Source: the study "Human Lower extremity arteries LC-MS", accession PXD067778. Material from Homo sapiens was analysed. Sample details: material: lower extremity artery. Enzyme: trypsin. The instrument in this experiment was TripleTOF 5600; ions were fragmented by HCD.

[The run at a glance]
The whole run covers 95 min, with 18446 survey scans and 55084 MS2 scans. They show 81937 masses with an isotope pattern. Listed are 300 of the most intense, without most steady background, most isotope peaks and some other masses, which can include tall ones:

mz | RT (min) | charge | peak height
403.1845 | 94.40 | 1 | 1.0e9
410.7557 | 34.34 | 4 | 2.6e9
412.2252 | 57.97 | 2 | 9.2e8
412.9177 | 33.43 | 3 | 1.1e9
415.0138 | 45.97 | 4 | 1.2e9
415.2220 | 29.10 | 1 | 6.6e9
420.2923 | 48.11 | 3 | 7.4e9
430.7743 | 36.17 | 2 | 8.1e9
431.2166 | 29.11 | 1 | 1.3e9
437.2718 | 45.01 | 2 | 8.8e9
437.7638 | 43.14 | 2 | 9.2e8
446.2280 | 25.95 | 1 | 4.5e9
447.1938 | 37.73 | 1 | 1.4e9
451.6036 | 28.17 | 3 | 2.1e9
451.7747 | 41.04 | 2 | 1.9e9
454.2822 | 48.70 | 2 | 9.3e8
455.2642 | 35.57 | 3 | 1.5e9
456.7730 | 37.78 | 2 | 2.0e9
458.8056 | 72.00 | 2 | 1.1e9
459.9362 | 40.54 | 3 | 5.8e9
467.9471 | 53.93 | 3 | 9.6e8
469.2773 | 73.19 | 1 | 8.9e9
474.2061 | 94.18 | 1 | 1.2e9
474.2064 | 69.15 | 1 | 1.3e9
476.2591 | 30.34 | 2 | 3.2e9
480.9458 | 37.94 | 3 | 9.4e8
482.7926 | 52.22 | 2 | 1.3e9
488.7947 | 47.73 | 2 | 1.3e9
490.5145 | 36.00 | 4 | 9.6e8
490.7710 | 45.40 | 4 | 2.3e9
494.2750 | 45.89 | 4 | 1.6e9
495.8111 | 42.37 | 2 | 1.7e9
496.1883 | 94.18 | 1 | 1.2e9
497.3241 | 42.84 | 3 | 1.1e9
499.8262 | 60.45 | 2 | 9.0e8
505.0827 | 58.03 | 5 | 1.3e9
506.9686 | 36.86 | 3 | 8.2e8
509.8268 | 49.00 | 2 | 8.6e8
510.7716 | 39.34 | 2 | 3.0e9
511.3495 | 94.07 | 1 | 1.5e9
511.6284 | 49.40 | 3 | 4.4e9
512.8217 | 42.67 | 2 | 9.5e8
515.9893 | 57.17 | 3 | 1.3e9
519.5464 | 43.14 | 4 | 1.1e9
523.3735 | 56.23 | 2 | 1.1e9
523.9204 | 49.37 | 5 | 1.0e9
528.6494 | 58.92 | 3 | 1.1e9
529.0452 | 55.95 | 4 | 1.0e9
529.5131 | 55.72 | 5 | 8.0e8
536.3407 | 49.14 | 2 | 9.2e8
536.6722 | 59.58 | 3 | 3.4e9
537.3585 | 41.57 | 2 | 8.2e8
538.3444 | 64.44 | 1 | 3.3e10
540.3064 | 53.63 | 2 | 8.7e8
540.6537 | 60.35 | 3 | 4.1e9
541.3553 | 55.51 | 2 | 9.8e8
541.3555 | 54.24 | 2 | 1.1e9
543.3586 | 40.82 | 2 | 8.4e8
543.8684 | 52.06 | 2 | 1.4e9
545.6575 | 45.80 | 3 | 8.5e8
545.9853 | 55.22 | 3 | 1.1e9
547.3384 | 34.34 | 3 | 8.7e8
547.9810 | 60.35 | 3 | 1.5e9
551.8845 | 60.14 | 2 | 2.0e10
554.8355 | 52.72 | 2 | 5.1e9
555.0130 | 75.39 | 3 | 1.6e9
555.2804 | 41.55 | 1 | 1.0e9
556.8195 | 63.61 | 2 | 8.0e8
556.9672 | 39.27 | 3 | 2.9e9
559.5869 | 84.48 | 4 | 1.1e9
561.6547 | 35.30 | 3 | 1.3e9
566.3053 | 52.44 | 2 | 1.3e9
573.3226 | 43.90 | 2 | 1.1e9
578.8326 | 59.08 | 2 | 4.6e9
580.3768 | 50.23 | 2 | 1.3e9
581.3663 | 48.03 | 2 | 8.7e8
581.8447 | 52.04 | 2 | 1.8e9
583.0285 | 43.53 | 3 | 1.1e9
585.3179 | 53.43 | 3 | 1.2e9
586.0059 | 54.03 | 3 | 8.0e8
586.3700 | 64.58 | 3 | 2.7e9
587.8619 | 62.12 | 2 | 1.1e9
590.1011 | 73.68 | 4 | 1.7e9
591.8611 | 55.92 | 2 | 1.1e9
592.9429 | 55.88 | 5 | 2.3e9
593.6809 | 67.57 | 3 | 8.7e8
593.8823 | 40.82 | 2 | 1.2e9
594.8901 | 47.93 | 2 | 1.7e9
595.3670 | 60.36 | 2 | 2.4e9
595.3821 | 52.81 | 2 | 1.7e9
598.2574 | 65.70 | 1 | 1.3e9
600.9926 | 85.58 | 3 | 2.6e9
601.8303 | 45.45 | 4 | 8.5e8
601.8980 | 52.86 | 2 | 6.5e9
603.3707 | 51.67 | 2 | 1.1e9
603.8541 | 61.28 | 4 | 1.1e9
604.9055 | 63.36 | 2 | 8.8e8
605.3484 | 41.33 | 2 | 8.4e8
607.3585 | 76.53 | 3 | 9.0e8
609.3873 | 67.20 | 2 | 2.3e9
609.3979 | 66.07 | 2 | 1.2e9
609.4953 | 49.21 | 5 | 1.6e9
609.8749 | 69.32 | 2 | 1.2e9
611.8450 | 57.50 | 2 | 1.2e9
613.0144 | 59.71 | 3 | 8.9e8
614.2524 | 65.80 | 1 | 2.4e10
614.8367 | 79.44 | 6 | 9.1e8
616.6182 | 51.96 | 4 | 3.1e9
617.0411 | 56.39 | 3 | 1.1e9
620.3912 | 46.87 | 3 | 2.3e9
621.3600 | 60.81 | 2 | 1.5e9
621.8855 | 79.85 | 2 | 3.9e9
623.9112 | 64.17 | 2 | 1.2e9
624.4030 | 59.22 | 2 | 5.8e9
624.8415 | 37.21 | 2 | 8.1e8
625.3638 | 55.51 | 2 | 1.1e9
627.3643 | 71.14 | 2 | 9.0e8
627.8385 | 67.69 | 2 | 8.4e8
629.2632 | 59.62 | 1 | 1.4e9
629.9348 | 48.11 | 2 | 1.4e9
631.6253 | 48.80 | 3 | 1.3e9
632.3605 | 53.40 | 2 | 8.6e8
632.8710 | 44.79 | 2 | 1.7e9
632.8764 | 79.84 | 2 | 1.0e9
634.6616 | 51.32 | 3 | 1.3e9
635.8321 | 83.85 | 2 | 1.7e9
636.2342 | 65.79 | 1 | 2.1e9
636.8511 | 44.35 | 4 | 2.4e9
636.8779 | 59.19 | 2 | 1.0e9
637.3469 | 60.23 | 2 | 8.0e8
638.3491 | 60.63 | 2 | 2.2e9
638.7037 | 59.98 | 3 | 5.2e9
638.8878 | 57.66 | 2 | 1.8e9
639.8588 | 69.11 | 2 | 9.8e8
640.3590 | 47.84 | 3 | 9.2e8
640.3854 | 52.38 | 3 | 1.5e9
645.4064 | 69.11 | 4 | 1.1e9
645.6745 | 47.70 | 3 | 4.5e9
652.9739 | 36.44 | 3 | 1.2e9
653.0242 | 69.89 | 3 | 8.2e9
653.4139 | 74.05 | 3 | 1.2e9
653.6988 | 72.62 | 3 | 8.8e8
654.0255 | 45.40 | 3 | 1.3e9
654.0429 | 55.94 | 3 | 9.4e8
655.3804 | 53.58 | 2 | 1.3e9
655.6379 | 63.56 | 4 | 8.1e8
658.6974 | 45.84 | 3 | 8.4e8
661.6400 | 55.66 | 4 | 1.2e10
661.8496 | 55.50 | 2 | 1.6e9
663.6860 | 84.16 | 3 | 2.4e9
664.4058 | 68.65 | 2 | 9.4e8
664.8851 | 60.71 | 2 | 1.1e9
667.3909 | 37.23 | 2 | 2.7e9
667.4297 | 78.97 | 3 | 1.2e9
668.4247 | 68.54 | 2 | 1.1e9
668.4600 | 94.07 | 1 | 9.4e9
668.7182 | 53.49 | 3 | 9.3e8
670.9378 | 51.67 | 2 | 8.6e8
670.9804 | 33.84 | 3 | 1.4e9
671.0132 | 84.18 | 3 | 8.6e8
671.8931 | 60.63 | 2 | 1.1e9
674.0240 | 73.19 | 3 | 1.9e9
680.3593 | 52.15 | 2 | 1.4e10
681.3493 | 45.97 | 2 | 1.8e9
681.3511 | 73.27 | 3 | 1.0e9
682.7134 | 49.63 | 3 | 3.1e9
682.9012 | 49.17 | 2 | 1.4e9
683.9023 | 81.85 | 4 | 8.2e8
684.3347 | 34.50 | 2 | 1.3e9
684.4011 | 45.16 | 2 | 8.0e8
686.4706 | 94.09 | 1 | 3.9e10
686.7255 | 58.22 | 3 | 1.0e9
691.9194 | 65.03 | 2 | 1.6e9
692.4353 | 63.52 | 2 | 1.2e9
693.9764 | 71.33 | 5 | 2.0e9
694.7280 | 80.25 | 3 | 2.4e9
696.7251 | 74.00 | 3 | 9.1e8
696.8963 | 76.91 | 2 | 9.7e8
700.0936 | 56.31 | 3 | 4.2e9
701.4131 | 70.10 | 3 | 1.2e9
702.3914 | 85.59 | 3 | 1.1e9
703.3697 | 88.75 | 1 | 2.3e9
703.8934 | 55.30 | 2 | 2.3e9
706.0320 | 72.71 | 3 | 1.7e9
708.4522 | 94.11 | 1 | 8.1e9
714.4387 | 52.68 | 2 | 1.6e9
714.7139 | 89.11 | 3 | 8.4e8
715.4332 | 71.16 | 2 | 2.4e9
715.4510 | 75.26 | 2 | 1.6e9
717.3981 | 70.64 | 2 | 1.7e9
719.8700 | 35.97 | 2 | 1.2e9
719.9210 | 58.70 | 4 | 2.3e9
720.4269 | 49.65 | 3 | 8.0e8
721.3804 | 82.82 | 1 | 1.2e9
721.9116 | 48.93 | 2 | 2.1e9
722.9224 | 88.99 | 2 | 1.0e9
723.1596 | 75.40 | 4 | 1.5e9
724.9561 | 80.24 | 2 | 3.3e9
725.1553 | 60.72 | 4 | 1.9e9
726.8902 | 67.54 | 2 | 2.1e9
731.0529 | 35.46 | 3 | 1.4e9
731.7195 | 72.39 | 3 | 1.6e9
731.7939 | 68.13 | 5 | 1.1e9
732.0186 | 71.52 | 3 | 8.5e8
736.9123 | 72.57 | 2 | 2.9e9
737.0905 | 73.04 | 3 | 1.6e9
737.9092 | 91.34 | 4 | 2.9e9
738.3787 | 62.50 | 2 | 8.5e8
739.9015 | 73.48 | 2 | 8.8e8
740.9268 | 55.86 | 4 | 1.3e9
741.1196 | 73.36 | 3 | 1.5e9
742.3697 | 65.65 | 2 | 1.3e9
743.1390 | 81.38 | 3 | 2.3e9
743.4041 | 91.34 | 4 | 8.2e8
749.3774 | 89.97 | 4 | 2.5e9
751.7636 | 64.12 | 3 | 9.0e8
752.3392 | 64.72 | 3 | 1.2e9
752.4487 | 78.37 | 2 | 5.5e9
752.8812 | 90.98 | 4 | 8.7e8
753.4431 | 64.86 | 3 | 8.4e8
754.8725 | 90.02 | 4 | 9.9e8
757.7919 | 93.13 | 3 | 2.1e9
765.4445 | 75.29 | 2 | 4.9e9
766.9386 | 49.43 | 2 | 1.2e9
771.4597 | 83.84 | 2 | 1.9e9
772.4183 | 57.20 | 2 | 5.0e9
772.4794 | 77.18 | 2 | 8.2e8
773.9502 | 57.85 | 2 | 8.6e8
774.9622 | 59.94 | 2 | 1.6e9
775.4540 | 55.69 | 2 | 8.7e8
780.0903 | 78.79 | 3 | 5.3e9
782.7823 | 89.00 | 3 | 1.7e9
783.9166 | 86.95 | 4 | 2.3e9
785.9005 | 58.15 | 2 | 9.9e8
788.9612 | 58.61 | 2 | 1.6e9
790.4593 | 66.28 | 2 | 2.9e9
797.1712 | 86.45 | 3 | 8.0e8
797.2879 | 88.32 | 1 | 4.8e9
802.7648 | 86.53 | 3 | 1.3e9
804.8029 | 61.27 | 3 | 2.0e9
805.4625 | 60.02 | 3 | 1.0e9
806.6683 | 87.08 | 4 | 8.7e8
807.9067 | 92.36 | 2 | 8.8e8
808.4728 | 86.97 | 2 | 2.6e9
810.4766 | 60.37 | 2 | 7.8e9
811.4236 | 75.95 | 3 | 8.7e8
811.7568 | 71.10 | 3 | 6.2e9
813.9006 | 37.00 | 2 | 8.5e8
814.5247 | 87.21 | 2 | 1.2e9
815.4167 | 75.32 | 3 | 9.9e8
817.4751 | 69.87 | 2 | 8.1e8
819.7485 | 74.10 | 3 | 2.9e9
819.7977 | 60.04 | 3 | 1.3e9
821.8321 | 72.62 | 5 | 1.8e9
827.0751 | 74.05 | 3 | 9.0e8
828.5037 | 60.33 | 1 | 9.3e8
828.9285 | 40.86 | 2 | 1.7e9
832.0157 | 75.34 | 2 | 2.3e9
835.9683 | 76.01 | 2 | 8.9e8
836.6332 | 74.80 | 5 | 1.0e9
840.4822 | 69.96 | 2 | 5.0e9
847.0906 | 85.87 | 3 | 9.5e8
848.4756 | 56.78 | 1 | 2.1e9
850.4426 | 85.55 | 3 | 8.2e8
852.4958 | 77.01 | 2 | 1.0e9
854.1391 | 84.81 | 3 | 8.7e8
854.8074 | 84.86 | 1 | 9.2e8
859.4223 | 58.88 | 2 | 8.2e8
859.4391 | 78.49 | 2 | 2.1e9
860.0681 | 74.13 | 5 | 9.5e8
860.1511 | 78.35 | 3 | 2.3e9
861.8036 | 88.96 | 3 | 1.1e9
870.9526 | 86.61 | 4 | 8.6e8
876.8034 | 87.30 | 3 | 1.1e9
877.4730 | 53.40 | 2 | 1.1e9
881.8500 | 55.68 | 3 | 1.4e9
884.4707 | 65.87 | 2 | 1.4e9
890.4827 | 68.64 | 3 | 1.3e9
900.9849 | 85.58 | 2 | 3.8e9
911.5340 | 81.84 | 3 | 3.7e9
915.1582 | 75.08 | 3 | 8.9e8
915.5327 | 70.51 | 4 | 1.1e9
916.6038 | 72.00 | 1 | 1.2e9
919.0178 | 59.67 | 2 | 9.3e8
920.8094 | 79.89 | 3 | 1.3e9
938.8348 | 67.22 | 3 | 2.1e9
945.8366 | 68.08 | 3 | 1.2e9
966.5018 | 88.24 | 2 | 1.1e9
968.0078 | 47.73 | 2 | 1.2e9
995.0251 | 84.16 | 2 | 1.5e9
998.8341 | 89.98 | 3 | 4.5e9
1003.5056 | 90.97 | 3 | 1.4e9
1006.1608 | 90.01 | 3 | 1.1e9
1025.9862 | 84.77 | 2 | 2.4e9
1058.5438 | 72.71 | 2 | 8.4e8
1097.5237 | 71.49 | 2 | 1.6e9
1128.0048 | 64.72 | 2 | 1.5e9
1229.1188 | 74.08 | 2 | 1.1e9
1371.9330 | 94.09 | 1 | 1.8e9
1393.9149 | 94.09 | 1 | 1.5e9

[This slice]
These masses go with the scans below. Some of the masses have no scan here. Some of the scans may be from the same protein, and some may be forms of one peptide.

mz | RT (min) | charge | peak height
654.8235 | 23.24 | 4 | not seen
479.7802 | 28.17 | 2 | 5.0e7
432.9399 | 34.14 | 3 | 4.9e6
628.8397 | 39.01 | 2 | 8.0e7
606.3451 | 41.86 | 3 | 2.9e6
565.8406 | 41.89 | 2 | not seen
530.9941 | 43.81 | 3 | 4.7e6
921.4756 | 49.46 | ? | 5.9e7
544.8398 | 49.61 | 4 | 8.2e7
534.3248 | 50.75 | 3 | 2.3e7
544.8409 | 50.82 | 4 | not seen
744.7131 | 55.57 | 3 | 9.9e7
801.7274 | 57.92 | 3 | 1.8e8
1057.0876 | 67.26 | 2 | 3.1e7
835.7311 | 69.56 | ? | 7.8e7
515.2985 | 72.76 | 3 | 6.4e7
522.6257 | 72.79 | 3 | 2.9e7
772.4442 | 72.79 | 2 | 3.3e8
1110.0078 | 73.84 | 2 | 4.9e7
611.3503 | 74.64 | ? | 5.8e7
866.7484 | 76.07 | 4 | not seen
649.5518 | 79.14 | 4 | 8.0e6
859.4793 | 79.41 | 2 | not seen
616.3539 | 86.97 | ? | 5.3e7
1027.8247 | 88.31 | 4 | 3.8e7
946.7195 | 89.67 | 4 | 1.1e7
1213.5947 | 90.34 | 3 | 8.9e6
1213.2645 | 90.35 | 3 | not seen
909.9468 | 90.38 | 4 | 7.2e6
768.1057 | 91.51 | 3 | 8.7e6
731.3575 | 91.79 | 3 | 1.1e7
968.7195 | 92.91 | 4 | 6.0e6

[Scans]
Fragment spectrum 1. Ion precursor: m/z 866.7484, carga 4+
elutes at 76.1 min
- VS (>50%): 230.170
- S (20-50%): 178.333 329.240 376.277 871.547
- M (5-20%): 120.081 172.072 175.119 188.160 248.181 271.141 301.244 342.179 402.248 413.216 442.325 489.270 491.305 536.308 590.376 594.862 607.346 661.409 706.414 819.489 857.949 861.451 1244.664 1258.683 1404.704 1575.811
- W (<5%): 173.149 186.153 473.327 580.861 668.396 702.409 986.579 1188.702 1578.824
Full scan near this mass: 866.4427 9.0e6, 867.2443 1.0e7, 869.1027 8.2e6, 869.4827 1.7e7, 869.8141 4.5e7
Ion assignments:
376.28,y1 +K(+229.16)
491.31,y2 +D
590.38,y3 +V
661.41,y4 +A
871.55,y6 +PL
986.58,y7 +D
329.24,b1 +(+229.16)-V
442.33,b2 +L
702.41,b4 +ME
1188.70,b6 +K(+229.16)E
594.86,b6^2
668.40,b7^2 +F
301.24,a1
120.08,imm(F)
230.17,cleaved tag
Interpretation: (+229.16)-VLMEK(+229.16)EFPGFLENQK(+229.16)DPLAVDK(+229.16) 99%
From: Protein S100-A10 (S100A10, P60903)

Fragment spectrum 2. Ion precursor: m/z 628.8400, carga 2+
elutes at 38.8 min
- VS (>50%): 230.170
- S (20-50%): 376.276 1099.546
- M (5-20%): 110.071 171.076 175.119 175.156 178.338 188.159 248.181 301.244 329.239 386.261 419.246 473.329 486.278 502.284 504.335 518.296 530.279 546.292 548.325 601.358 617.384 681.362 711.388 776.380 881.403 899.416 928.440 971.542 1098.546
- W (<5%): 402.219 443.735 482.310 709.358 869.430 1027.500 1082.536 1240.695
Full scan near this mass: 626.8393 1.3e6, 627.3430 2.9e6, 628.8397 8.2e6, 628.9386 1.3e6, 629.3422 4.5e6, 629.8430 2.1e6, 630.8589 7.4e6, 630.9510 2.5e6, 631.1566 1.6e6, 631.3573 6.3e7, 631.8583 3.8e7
Ion assignments:
376.28,y1 +K(+229.16)
548.33,y3 +GD
711.39,y4 +Y
928.44,y6 +GC(+57.02)
329.24,b1 +(+229.16)-V
386.26,b2 +G
546.29,b3 +C(+57.02)
709.36,b4 +Y
881.40,b6 +GD
301.24,a1
518.30,a3
681.36,a4
230.17,cleaved tag
Interpretation: (+229.16)-VGC(+57.02)YGDK(+229.16) 99%
From: Versican core protein (VCAN, P13611)

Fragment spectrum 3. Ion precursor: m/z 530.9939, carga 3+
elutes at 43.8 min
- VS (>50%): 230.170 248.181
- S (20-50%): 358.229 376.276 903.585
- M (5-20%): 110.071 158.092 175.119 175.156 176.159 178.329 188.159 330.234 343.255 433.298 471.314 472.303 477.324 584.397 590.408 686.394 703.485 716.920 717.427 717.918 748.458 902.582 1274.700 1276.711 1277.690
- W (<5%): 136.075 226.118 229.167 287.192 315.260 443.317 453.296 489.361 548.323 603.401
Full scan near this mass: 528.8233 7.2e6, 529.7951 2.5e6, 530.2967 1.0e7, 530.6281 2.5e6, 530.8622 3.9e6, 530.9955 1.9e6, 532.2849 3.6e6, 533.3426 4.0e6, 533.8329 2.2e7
Ion assignments:
376.28,y1 +K(+229.16)
433.30,y2 +G
548.32,y3 +N(+0.98)
453.30,y4^2 +K(+229.16)
343.26,b1 +(+229.16)-I
686.39,b4 +EVD
315.26,a1
230.17,cleaved tag
Interpretation: (+229.16)-IEVDK(+229.16)N(+0.98)GK(+229.16) 99%
From: Versican core protein (VCAN, P13611)

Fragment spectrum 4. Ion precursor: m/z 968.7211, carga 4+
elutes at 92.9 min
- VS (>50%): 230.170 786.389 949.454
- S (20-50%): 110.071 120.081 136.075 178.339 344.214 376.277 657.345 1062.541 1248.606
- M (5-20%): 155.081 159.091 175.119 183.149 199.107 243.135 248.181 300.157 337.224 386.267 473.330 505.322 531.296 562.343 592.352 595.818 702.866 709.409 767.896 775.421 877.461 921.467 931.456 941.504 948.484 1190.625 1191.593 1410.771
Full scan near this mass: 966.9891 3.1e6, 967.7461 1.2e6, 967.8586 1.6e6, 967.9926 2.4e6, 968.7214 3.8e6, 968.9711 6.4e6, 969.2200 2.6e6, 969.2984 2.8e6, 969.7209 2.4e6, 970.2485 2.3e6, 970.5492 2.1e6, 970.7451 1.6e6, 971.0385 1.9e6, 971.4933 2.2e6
Ion assignments:
376.28,y1 +K(+229.16)
505.32,y2 +E
562.34,y3 +G
709.41,y4 +F
941.50,y6 +TM
344.21,b1 +(+229.16)-N
657.35,b4 +PTD
786.39,b5 +E
949.45,b6 +Y
1062.54,b7 +L
1191.59,b8 +E
1248.61,b9 +G
155.08,int PG
199.11,int PT
243.14,int LE
300.16,int LEG
120.08,imm(F)
136.08,imm(Y)
230.17,cleaved tag
Interpretation: (+229.16)-NPTDEYLEGMMSEAPGPINFTM(+15.99)FLTMFGEK(+229.16) 35%; or (+229.16)-NPTDEYLEGMM(+15.99)SEAPGPINFTMFLTMFGEK(+229.16) 30%; or (+229.16)-NPTDEYLEGM(+15.99)MSEAPGPINFTMFLTMFGEK(+229.16) 20%
From: Myosin regulatory light polypeptide 9 (MYL9, P24844)

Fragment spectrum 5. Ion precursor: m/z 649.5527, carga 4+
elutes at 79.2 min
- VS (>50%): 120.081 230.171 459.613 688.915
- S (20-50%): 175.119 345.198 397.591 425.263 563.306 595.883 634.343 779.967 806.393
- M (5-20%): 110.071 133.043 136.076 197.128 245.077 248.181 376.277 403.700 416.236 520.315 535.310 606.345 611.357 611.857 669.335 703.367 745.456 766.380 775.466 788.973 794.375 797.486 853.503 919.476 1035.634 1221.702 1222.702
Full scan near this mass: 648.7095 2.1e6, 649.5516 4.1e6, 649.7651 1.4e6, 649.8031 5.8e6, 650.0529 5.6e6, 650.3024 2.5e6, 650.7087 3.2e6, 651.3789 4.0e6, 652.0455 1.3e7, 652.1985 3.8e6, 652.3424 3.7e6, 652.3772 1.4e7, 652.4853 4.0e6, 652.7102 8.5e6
Ion assignments:
175.12,y1 +R
425.26,y3 +HL
669.34,y5 +ED
806.39,y6 +H
403.70,y6^2
919.48,y7 +I
345.20,b1 +(+229.16)-N(+0.98)
416.24,b2 +A
563.31,b3 +F
634.34,b4 +A
794.38,b5 +C(+57.02)
535.31,a3
606.35,a4
766.38,a5
110.07,imm(H)
120.08,imm(F)
133.04,imm(C(cam))
230.17,cleaved tag
Interpretation: (+229.16)-N(+0.98)AFAC(+57.02)FDEEASGFIHEDHLR 99%
From: Myosin regulatory light polypeptide 9 (MYL9, P24844)

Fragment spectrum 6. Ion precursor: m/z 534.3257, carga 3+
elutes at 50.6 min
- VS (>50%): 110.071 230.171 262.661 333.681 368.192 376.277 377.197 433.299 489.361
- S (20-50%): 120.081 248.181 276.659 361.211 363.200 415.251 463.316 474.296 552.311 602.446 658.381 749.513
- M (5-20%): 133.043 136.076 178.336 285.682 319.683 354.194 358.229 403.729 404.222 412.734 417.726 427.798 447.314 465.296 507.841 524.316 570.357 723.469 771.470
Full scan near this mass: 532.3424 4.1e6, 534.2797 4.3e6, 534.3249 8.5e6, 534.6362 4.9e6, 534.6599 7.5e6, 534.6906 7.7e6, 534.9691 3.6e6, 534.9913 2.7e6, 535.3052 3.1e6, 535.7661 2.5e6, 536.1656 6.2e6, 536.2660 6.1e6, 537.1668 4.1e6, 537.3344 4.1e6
Ion assignments:
376.28,y1 +K(+229.16)
489.36,y2 +I
602.45,y3 +L
749.51,y4 +F
358.23,b1 +(+229.16)-Q
415.25,b2 +G
552.31,b3 +H
276.66,b3^2
333.68,b4^2 +N
377.20,b5^2 +S
368.19,b5-18^2
417.73,b6-18^2
524.32,a3
110.07,imm(H)
120.08,imm(F)
230.17,cleaved tag
Interpretation: (+229.16)-QGHNSVFLIK(+229.16) 99%
From: Hemopexin (HPX, P02790)

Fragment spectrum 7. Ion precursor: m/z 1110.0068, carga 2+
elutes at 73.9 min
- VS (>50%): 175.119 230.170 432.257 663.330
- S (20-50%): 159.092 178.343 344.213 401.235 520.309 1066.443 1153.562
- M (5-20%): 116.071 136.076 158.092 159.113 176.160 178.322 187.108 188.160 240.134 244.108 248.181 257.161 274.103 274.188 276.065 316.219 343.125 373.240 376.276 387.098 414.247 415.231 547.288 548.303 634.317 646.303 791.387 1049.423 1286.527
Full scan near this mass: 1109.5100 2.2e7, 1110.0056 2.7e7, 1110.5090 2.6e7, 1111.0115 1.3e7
Ion assignments:
175.12,y1 +R
274.19,y2 +V
432.26,y4 +AS
547.29,y5 +D
634.32,y6 +S
1153.56,y10
344.21,b1 +(+229.16)-N
401.24,b2 +G
548.30,b3 +F
663.33,b4 +D
791.39,b5 +Q
1066.44,b7 +C(+57.02)D
1286.53,b9 +YG
158.09,y1-17
257.16,y2-17
414.25,y4-18
415.23,y4-17
646.30,b4-17
1049.42,b7-17
316.22,a1
373.24,a2
520.31,a3
159.11,int SV-28
187.11,int SV
244.11,int GW
274.10,int SDA
276.07,int C(+57.02)D
136.08,imm(Y)
159.09,imm(W)
230.17,cleaved tag
Interpretation: (+229.16)-NGFDQC(+57.02)DYGWLSDASVR 99%
From: Versican core protein (VCAN, P13611)

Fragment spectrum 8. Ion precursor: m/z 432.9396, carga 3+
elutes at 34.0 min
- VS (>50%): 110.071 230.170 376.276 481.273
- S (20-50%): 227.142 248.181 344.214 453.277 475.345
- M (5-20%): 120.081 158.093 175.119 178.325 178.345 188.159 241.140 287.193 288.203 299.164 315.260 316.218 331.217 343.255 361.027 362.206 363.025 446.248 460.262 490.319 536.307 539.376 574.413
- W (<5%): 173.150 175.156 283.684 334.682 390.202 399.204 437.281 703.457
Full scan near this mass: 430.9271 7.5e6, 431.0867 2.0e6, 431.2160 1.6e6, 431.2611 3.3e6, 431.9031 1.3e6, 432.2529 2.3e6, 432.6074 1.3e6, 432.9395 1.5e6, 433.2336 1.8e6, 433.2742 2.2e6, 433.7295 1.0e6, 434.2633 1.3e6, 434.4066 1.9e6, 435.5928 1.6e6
Ion assignments:
376.28,y1 +K(+229.16)
475.35,y2 +V
574.41,y3 +V
703.46,y4 +E
287.19,b1 +(+229.16)-G
344.21,b2 +G
481.27,b3 +H
241.14,b3^2
362.21,b5^2 +LE
316.22,a2
453.28,a3
110.07,imm(H)
230.17,cleaved tag
Interpretation: (+229.16)-GGHLEVVK(+229.16) 99%
From: Ankyrin repeat domain-containing protein 2 (ANKRD2, Q9GZV1)

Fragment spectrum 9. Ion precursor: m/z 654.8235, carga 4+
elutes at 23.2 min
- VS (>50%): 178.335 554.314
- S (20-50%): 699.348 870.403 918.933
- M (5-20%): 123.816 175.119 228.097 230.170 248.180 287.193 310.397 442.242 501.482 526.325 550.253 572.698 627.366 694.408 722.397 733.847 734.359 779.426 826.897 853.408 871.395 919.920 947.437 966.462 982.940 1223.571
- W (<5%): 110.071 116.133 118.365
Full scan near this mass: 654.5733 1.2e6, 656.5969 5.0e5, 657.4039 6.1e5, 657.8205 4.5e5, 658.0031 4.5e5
Ion assignments: nothing assigned
Interpretation: no reliable match

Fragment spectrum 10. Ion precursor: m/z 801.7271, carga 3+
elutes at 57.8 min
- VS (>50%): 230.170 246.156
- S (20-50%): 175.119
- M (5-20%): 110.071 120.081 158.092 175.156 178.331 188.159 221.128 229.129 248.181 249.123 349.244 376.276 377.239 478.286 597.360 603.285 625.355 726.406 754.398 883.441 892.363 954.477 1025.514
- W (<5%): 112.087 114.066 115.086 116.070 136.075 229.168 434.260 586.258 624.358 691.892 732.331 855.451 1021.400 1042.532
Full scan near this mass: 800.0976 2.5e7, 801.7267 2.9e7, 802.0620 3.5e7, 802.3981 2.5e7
Ion assignments:
175.12,y1 +R
246.16,y2 +A
603.29,y5 +NQD
732.33,y6 +E
892.36,y7 +C(+57.02)
1021.40,y8 +E
377.24,b1 +(+229.16)-F
478.29,b2 +T
625.36,b3 +F
754.40,b4 +E
883.44,b5 +E
954.48,b6 +A
1025.51,b7 +A
691.89,b8^2 +K(+229.16)
158.09,y1-17
229.13,y2-17
586.26,y5-17
349.24,a1
597.36,a3
726.41,a4
855.45,a5
221.13,int TF-28
249.12,int TF
112.09,imm(R-17)
120.08,imm(F)
230.17,cleaved tag
Interpretation: (+229.16)-FTFEEAAK(+229.16)EC(+57.02)ENQDAR 99%
From: Versican core protein (VCAN, P13611)

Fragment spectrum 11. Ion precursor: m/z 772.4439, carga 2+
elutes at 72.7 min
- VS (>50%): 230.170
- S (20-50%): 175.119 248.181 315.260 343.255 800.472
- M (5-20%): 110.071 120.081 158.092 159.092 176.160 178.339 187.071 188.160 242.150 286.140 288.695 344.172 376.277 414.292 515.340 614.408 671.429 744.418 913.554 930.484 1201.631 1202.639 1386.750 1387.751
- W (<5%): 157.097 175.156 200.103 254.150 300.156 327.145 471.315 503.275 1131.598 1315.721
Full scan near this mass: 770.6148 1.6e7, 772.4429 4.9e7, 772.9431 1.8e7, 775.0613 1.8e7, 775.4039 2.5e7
Ion assignments:
175.12,y1 +R
503.28,y4 +AAW
744.42,y6 +LQ
930.48,y8 +GE
1201.63,y11 +ATV
343.26,b1 +(+229.16)-L
414.29,b2 +A
515.34,b3 +T
614.41,b4 +V
671.43,b5 +G
800.47,b6 +E
913.55,b7 +L
158.09,y1-17
344.17,y2-17
315.26,a1
157.10,int VG
187.07,int GE
200.10,int QA
242.15,int LQ
286.14,int VGE
300.16,int GEL
159.09,imm(W)
230.17,cleaved tag
Interpretation: (+229.16)-LATVGELQAAWR 99%
From: Versican core protein (VCAN, P13611)

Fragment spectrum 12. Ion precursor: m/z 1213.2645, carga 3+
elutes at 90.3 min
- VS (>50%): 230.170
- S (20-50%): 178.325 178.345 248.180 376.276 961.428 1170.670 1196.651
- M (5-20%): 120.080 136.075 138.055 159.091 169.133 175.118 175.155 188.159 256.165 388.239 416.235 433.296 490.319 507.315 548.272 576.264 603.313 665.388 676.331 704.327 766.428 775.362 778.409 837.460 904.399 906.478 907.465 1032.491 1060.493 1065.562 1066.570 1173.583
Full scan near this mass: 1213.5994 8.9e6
Ion assignments:
376.28,y1 +K(+229.16)
507.32,y2 +M
665.39,y4 +GT
766.43,y5 +T
837.46,y6 +A
1065.56,y8 +DL
416.24,b2 +(+229.16)-GE
576.26,b3 +C(+57.02)
704.33,b4 +Q
775.36,b5 +A
904.40,b6 +E
961.43,b7 +G
1060.49,b8 +V
1173.58,b9 +L
388.24,a2
548.27,a3
676.33,a4
120.08,imm(F)
159.09,imm(W)
230.17,cleaved tag
1066.57,y8 M+1
Interpretation: (+229.16)-GEC(+57.02)QAEGVLFFQGDREWFWDLATGTMK(+229.16) selected as M+1 98%
From: Hemopexin (HPX, P02790)

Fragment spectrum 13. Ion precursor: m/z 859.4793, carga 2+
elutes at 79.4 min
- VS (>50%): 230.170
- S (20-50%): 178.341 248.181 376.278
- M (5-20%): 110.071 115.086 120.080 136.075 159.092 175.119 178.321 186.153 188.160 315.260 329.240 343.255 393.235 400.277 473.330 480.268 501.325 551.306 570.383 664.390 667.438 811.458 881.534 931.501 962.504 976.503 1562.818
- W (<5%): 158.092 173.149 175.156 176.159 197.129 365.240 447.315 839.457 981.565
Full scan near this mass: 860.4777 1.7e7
Ion assignments:
175.12,y1 +R
393.24,b1 +(+229.16)-Y
480.27,b2 +S
551.31,b3 +A
664.39,b4 +L
811.46,b5 +F
981.57,b7 +LG
158.09,y1-17
365.24,a1
120.08,imm(F)
136.08,imm(Y)
230.17,cleaved tag
Interpretation: (+229.16)-YSALFLGVAYGATR 99%
From: ATP synthase F(0) complex subunit e, mitochondrial (ATP5ME, P56385)

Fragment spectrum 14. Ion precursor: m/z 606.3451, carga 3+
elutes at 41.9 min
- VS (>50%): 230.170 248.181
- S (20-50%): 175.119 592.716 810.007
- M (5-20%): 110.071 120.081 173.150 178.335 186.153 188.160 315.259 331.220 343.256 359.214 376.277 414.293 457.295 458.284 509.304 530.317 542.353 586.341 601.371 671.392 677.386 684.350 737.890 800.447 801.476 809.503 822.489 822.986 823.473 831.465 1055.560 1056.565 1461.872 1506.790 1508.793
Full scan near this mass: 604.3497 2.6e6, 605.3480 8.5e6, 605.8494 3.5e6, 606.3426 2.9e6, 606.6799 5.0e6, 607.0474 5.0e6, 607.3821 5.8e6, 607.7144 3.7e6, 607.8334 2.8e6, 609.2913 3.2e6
Ion assignments:
175.12,y1 +R
509.30,y6^2
737.89,y10^2
343.26,b1 +(+229.16)-L
414.29,b2 +A
542.35,b3 +Q
671.39,b4 +E
800.45,b5 +E
315.26,a1
230.17,cleaved tag
Interpretation: (+229.16)-LAQEEENEK(+229.16)LR 99%
From: Ankyrin repeat domain-containing protein 2 (ANKRD2, Q9GZV1)

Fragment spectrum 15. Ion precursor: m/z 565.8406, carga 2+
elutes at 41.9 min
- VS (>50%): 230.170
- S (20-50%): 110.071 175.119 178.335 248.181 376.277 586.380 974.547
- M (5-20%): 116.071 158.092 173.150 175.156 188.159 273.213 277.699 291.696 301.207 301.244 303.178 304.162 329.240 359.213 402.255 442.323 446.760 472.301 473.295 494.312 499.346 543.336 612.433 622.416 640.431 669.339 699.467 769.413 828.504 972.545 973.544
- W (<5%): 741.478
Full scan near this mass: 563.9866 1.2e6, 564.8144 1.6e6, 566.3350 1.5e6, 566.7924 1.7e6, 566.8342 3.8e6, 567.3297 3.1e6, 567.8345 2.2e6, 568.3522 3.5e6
Ion assignments:
175.12,y1 +R
303.18,y2 +Q
301.21,b1 +(+229.16)-A
402.26,b2 +T
473.30,b3 +A
586.38,b4 +L
699.47,b5 +I
828.50,b6 +E
158.09,y1-17
273.21,a1
230.17,cleaved tag
Interpretation: (+229.16)-ATALIEQR 99%
From: Ankyrin repeat domain-containing protein 2 (ANKRD2, Q9GZV1)

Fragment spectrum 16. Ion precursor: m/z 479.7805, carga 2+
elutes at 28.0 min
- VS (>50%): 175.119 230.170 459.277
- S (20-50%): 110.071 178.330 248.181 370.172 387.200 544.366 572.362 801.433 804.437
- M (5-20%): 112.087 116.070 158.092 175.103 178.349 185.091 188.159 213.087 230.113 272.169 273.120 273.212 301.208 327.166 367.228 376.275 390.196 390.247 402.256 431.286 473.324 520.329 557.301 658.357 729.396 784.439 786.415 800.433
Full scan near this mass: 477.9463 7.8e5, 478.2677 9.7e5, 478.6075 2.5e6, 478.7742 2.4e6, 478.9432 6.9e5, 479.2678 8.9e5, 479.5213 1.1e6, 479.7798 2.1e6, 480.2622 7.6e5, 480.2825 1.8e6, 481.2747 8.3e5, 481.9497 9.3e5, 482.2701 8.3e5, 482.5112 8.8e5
Ion assignments:
175.12,y1 +R
387.20,y3 +PD
557.30,y5 +GI
658.36,y6 +T
301.21,b1 +(+229.16)-A
402.26,b2 +T
459.28,b3 +G
572.36,b4 +I
784.44,b6 +PD
158.09,y1-17
273.12,y2-17
370.17,y3-17
273.21,a1
431.29,a3
544.37,a4
185.09,int PD-28
213.09,int PD
112.09,imm(R-17)
230.17,cleaved tag
Interpretation: (+229.16)-ATGIPDR 98%
From: Immunoglobulin kappa variable 3-20 (IGKV3-20, P01619) (or a close relative)

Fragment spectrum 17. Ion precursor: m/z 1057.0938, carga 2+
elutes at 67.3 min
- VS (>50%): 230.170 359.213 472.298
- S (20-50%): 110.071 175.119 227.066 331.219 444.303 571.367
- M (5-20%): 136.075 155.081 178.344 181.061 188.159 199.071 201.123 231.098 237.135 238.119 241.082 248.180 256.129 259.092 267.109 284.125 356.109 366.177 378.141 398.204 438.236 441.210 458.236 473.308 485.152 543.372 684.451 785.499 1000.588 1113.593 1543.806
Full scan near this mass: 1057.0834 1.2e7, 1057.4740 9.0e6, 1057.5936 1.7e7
Ion assignments:
175.12,y1 +R
458.24,y4 +PGE
1113.59,y11
359.21,b1 +(+229.16)-E
472.30,b2 +I
571.37,b3 +V
684.45,b4 +L
785.50,b5 +T
1000.59,b7 +QS
441.21,y4-17
331.22,a1
444.30,a2
543.37,a3
155.08,int PG
201.12,int LS
238.12,int PGT-18
256.13,int PGT
284.13,int PGE
230.17,cleaved tag
Interpretation: (+229.16)-EIVLTQSPGTLSLSPGER 90%
From: Immunoglobulin kappa variable 3-20 (IGKV3-20, P01619)

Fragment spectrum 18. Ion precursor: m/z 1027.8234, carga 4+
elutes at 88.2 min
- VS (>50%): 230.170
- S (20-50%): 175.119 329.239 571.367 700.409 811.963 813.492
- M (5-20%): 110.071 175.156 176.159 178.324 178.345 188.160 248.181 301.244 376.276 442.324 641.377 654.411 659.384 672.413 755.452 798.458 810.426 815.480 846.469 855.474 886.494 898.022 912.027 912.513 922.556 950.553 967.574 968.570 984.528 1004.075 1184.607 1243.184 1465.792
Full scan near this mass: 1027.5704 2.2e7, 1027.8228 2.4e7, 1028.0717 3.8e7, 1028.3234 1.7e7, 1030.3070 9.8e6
Ion assignments: nothing assigned
Interpretation: no confident match

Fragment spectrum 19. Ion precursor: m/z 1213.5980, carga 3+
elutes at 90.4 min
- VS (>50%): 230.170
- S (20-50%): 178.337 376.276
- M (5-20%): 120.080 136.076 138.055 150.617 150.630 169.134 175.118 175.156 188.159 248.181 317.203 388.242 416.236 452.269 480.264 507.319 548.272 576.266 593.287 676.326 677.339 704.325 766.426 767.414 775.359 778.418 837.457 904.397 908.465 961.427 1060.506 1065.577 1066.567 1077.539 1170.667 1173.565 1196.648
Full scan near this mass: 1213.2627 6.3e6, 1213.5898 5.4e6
Ion assignments:
376.28,y1 +K(+229.16)
507.32,y2 +M
766.43,y5 +TGT
837.46,y6 +A
1065.58,y8 +DL
416.24,b2 +(+229.16)-GE
576.27,b3 +C(+57.02)
704.33,b4 +Q
775.36,b5 +A
904.40,b6 +E
961.43,b7 +G
1060.51,b8 +V
1173.57,b9 +L
388.24,a2
548.27,a3
676.33,a4
120.08,imm(F)
230.17,cleaved tag
Interpretation: (+229.16)-GEC(+57.02)QAEGVLFFQGDREWFWDLATGTMK(+229.16) selected as M+2 98%
From: Hemopexin (HPX, P02790)

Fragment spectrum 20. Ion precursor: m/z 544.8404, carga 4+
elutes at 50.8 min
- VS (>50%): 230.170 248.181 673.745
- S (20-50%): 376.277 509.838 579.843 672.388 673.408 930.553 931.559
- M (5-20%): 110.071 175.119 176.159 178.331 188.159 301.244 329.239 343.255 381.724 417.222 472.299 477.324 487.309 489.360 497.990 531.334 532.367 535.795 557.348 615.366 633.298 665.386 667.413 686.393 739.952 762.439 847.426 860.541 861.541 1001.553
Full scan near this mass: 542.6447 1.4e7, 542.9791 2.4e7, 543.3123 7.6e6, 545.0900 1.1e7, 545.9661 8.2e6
Against scan 3, this peptide measures about 585.37 Da heavier. The peaks in common include that scan's b1, b4 and y1.
Ion assignments:
376.28,y1 +K(+229.16)
489.36,y2 +L
509.84,y5^2 +GK(+229.16)D
343.26,b1 +(+229.16)-I
472.30,b2 +E
686.39,b4 +VD
579.84,b6^2 +K(+229.16)N(+0.98)
230.17,cleaved tag
Interpretation: (+229.16)-IEVDK(+229.16)N(+0.98)GK(+229.16)DLK(+229.16) 99%
From: Versican core protein (VCAN, P13611)

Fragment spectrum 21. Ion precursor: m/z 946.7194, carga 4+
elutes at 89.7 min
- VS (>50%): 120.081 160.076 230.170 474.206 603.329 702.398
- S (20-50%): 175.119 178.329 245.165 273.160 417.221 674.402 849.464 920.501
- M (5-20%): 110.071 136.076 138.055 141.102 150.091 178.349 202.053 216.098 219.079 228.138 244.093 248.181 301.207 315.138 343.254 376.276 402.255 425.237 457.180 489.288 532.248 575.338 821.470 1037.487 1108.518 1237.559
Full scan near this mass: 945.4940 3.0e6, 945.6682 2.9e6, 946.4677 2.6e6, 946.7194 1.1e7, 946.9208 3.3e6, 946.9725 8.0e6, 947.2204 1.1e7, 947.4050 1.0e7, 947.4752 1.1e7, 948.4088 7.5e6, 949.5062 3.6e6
Ion assignments:
175.12,y1 +R
417.22,y3 +QN
532.25,y4 +D
1037.49,y8
1108.52,y9 +A
1237.56,y10 +E
301.21,b1 +(+229.16)-A
402.26,b2 +T
489.29,b3 +S
603.33,b4 +N
702.40,b5 +V
849.46,b6 +F
920.50,b7 +A
575.34,a4
674.40,a5
821.47,a6
216.10,int QS
219.08,int AM(+15.99)
244.09,int DQ
120.08,imm(F)
230.17,cleaved tag
Interpretation: (+229.16)-ATSNVFAM(+15.99)FDQSQIQEFK(+229.16)EAFNMIDQNR 90%
From: Myosin regulatory light polypeptide 9 (MYL9, P24844) (or a close relative)

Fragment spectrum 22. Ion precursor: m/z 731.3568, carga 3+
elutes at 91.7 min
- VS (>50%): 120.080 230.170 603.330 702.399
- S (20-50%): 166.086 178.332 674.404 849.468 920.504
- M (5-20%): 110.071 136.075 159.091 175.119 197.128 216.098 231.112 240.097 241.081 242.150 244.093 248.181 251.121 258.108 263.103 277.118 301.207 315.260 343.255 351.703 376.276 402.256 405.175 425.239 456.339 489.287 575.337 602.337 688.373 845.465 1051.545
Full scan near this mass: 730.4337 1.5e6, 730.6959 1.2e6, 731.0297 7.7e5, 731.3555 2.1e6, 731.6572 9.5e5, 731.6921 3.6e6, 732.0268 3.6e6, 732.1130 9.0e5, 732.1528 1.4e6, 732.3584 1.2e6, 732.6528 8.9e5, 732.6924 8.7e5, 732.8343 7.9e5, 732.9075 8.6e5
Against scan 21, this peptide measures about 1591.80 Da lighter. The peaks in common include that scan's b1, b2, b3, b4, b5, b6 and b7.
Ion assignments:
166.09,y1 +F
301.21,b1 +(+229.16)-A
402.26,b2 +T
489.29,b3 +S
603.33,b4 +N
702.40,b5 +V
849.47,b6 +F
920.50,b7 +A
1051.55,b8 +M
277.12,y2-18
405.18,y3-18
575.34,a4
674.40,a5
216.10,int QS
240.10,int QE-18
242.15,int QI
244.09,int DQ
258.11,int QE
263.10,int FD
120.08,imm(F)
230.17,cleaved tag
Interpretation: (+229.16)-ATSNVFAMFDQSQIQEF 99%
From: Myosin regulatory light polypeptide 9 (MYL9, P24844) (or a close relative)

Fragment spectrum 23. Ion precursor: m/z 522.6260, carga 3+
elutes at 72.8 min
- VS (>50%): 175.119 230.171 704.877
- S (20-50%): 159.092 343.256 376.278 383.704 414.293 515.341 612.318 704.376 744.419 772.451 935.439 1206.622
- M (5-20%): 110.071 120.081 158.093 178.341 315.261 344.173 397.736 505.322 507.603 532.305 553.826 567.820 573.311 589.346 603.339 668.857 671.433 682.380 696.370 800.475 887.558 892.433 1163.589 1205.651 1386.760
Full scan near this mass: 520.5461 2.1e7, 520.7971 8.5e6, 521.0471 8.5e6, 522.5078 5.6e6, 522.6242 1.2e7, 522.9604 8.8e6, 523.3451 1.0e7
Compared with scan 11, this peptide measures about 21.98 Da heavier. The peaks in common include scan 11's b1, b2, b3, b5, y1 and y6.
Ion assignments:
175.12,y1 +R
744.42,y6
612.32,y11^2
343.26,b1 +(+229.16)-L
414.29,b2 +A
515.34,b3 +T
671.43,b5 +VG
158.09,y1-17
344.17,y2-17
935.44,y8-17
315.26,a1
159.09,imm(W)
230.17,cleaved tag
Interpretation: (+229.16)-LATVGELQAAWR with a sodium ion in place of a proton (+21.982 Da) (unlocalised) 90%
From: Versican core protein (VCAN, P13611)

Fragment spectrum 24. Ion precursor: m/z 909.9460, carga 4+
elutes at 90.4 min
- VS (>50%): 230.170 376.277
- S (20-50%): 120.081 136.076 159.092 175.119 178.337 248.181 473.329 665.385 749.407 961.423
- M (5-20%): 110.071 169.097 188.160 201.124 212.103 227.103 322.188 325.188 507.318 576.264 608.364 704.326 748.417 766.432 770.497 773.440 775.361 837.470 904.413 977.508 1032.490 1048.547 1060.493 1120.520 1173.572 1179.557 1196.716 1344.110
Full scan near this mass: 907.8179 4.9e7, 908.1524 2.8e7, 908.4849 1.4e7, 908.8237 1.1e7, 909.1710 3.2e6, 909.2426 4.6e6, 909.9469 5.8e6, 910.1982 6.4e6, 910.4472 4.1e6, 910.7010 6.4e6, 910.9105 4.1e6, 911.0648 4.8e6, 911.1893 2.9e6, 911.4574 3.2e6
Ion assignments:
376.28,y1 +K(+229.16)
507.32,y2 +M
608.36,y3 +T
665.39,y4 +G
766.43,y5 +T
837.47,y6 +A
576.26,b3 +(+229.16)-GEC(+57.02)
704.33,b4 +Q
775.36,b5 +A
961.42,b7 +EG
1060.49,b8 +V
1173.57,b9 +L
1344.11,b20^2
748.42,y5-18
749.41,y5-17
1048.55,y8-17
120.08,imm(F)
159.09,imm(W)
230.17,cleaved tag
Interpretation: (+229.16)-GEC(+57.02)QAEGVLFFQGDREWFWDLATGTMK(+229.16) 99%
From: Hemopexin (HPX, P02790)

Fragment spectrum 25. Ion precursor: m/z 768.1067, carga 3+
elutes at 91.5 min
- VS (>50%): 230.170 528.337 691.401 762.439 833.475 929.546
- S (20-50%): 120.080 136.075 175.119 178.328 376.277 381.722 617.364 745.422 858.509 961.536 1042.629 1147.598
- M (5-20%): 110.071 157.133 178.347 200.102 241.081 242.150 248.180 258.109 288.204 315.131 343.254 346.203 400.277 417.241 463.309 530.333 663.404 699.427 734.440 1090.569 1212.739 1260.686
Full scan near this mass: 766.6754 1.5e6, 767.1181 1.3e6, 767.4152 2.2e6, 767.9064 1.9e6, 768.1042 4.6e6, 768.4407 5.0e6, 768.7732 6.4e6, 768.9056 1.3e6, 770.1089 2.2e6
Ion assignments:
175.12,y1 +R
288.20,y2 +L
530.33,y4 +EL
617.36,y5 +S
745.42,y6 +Q
858.51,y7 +L
929.55,y8 +A
1042.63,y9 +L
1212.74,y11 +GL
400.28,b2 +(+229.16)-GL
528.34,b3 +Q
691.40,b4 +Y
762.44,b5 +A
833.48,b6 +A
961.54,b7 +Q
1090.57,b8 +E
1147.60,b9 +G
1260.69,b10 +L
663.40,a4
734.44,a5
200.10,int AQ
242.15,int LQ
258.11,int QE
315.13,int QEG
136.08,imm(Y)
230.17,cleaved tag
Interpretation: (+229.16)-GLQYAAQEGLLALQSELLR 99%
From: Lipopolysaccharide-binding protein (LBP, P18428)

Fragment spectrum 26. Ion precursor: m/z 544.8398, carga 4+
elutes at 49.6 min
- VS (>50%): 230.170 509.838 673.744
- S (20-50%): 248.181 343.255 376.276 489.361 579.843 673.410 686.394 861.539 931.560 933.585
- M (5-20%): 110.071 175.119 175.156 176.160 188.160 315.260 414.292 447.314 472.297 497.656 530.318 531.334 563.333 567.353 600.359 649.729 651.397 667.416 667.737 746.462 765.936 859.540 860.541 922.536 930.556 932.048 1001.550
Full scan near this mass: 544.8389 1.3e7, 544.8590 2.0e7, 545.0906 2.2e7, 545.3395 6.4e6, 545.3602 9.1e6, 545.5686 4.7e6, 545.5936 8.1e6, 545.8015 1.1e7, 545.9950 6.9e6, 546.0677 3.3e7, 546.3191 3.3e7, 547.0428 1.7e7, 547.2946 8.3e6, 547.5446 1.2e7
The same precursor as scan 20. Recurring here: scan 20's b1, b2, b4, b6^2, y1, y2 and y5^2.
Ion assignments:
376.28,y1 +K(+229.16)
489.36,y2 +L
509.84,y5^2 +GK(+229.16)D
567.35,y6^2 +N(+0.98)
497.66,y7^3 +K(+229.16)
343.26,b1 +(+229.16)-I
472.30,b2 +E
686.39,b4 +VD
579.84,b6^2 +K(+229.16)N(+0.98)
563.33,b9^3 +GK(+229.16)D
315.26,a1
530.32,int K(+229.16)N(+0.98)G
230.17,cleaved tag
Interpretation: (+229.16)-IEVDK(+229.16)N(+0.98)GK(+229.16)DLK(+229.16) 99%
From: Versican core protein (VCAN, P13611)

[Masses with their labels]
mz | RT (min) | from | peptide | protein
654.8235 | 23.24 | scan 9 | unknown | -
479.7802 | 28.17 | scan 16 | (+229.16)-ATGIPDR | IGKV3-20 (or a close relative)
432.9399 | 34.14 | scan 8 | (+229.16)-GGHLEVVK(+229.16) | ANKRD2
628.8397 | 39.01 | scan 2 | (+229.16)-VGC(+57.02)YGDK(+229.16) | VCAN
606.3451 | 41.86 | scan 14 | (+229.16)-LAQEEENEK(+229.16)LR | ANKRD2
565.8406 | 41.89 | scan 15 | (+229.16)-ATALIEQR | ANKRD2
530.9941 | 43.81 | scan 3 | (+229.16)-IEVDK(+229.16)N(+0.98)GK(+229.16) | VCAN
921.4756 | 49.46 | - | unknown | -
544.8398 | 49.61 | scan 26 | (+229.16)-IEVDK(+229.16)N(+0.98)GK(+229.16)DLK(+229.16) | VCAN
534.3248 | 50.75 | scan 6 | (+229.16)-QGHNSVFLIK(+229.16) | HPX
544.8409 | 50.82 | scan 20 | (+229.16)-IEVDK(+229.16)N(+0.98)GK(+229.16)DLK(+229.16) | VCAN
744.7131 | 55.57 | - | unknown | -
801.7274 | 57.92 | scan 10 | (+229.16)-FTFEEAAK(+229.16)EC(+57.02)ENQDAR | VCAN
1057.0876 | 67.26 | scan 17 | (+229.16)-EIVLTQSPGTLSLSPGER | IGKV3-20
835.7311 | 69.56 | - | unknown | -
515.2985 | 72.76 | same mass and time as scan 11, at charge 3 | (+229.16)-LATVGELQAAWR | VCAN
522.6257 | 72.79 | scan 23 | (+229.16)-LATVGELQAAWR with a sodium ion in place of a proton (+21.982 Da) (unlocalised) | VCAN
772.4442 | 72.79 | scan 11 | (+229.16)-LATVGELQAAWR | VCAN
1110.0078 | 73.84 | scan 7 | (+229.16)-NGFDQC(+57.02)DYGWLSDASVR | VCAN
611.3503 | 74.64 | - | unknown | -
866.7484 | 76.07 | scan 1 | (+229.16)-VLMEK(+229.16)EFPGFLENQK(+229.16)DPLAVDK(+229.16) | S100A10
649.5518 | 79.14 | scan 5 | (+229.16)-N(+0.98)AFAC(+57.02)FDEEASGFIHEDHLR | MYL9
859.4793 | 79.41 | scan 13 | (+229.16)-YSALFLGVAYGATR | ATP5ME
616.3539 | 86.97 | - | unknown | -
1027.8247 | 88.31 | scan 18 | unknown | -
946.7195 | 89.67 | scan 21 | (+229.16)-ATSNVFAM(+15.99)FDQSQIQEFK(+229.16)EAFNMIDQNR | MYL9 (or a close relative)
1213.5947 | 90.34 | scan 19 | (+229.16)-GEC(+57.02)QAEGVLFFQGDREWFWDLATGTMK(+229.16) selected as M+2 | HPX
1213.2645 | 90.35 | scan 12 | (+229.16)-GEC(+57.02)QAEGVLFFQGDREWFWDLATGTMK(+229.16) selected as M+1 | HPX
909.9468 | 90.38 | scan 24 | (+229.16)-GEC(+57.02)QAEGVLFFQGDREWFWDLATGTMK(+229.16) | HPX
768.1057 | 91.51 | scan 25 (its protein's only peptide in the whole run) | (+229.16)-GLQYAAQEGLLALQSELLR | LBP (rests on one peptide)
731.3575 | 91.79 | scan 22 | (+229.16)-ATSNVFAMFDQSQIQEF | MYL9 (or a close relative)
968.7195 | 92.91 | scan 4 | (+229.16)-NPTDEYLEGMMSEAPGPINFTM(+15.99)FLTMFGEK(+229.16) (site uncertain) | MYL9

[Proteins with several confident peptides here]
- Scans 2, 3, 7, 10, 11, 20, 23 and 26: 6 peptides of Versican core protein (VCAN, P13611). These scans cover residues 69-79, 215-221 and 261-305 of its 3396 residues.
- Scans 4, 5, 21 and 22: 4 peptides of Myosin regulatory light polypeptide 9 (MYL9, P24844). These scans cover residues 18-45, 64-93 and 105-124 of its 172 residues. 2 of the peptides could also come from a close relative.
- Scans 6, 12, 19 and 24: 2 peptides of Hemopexin (HPX, P02790). These scans cover residues 103-112 and 152-178 of its 462 residues.
- Scans 8, 14 and 15: 3 peptides of Ankyrin repeat domain-containing protein 2 (ANKRD2, Q9GZV1). These scans cover residues 41-59 and 224-231 of its 360 residues.
- Scans 16 and 17: 2 peptides of Immunoglobulin kappa variable 3-20 (IGKV3-20, P01619). These scans cover residues 21-38 and 76-82 of its 116 residues. 1 of the peptides could also come from a close relative.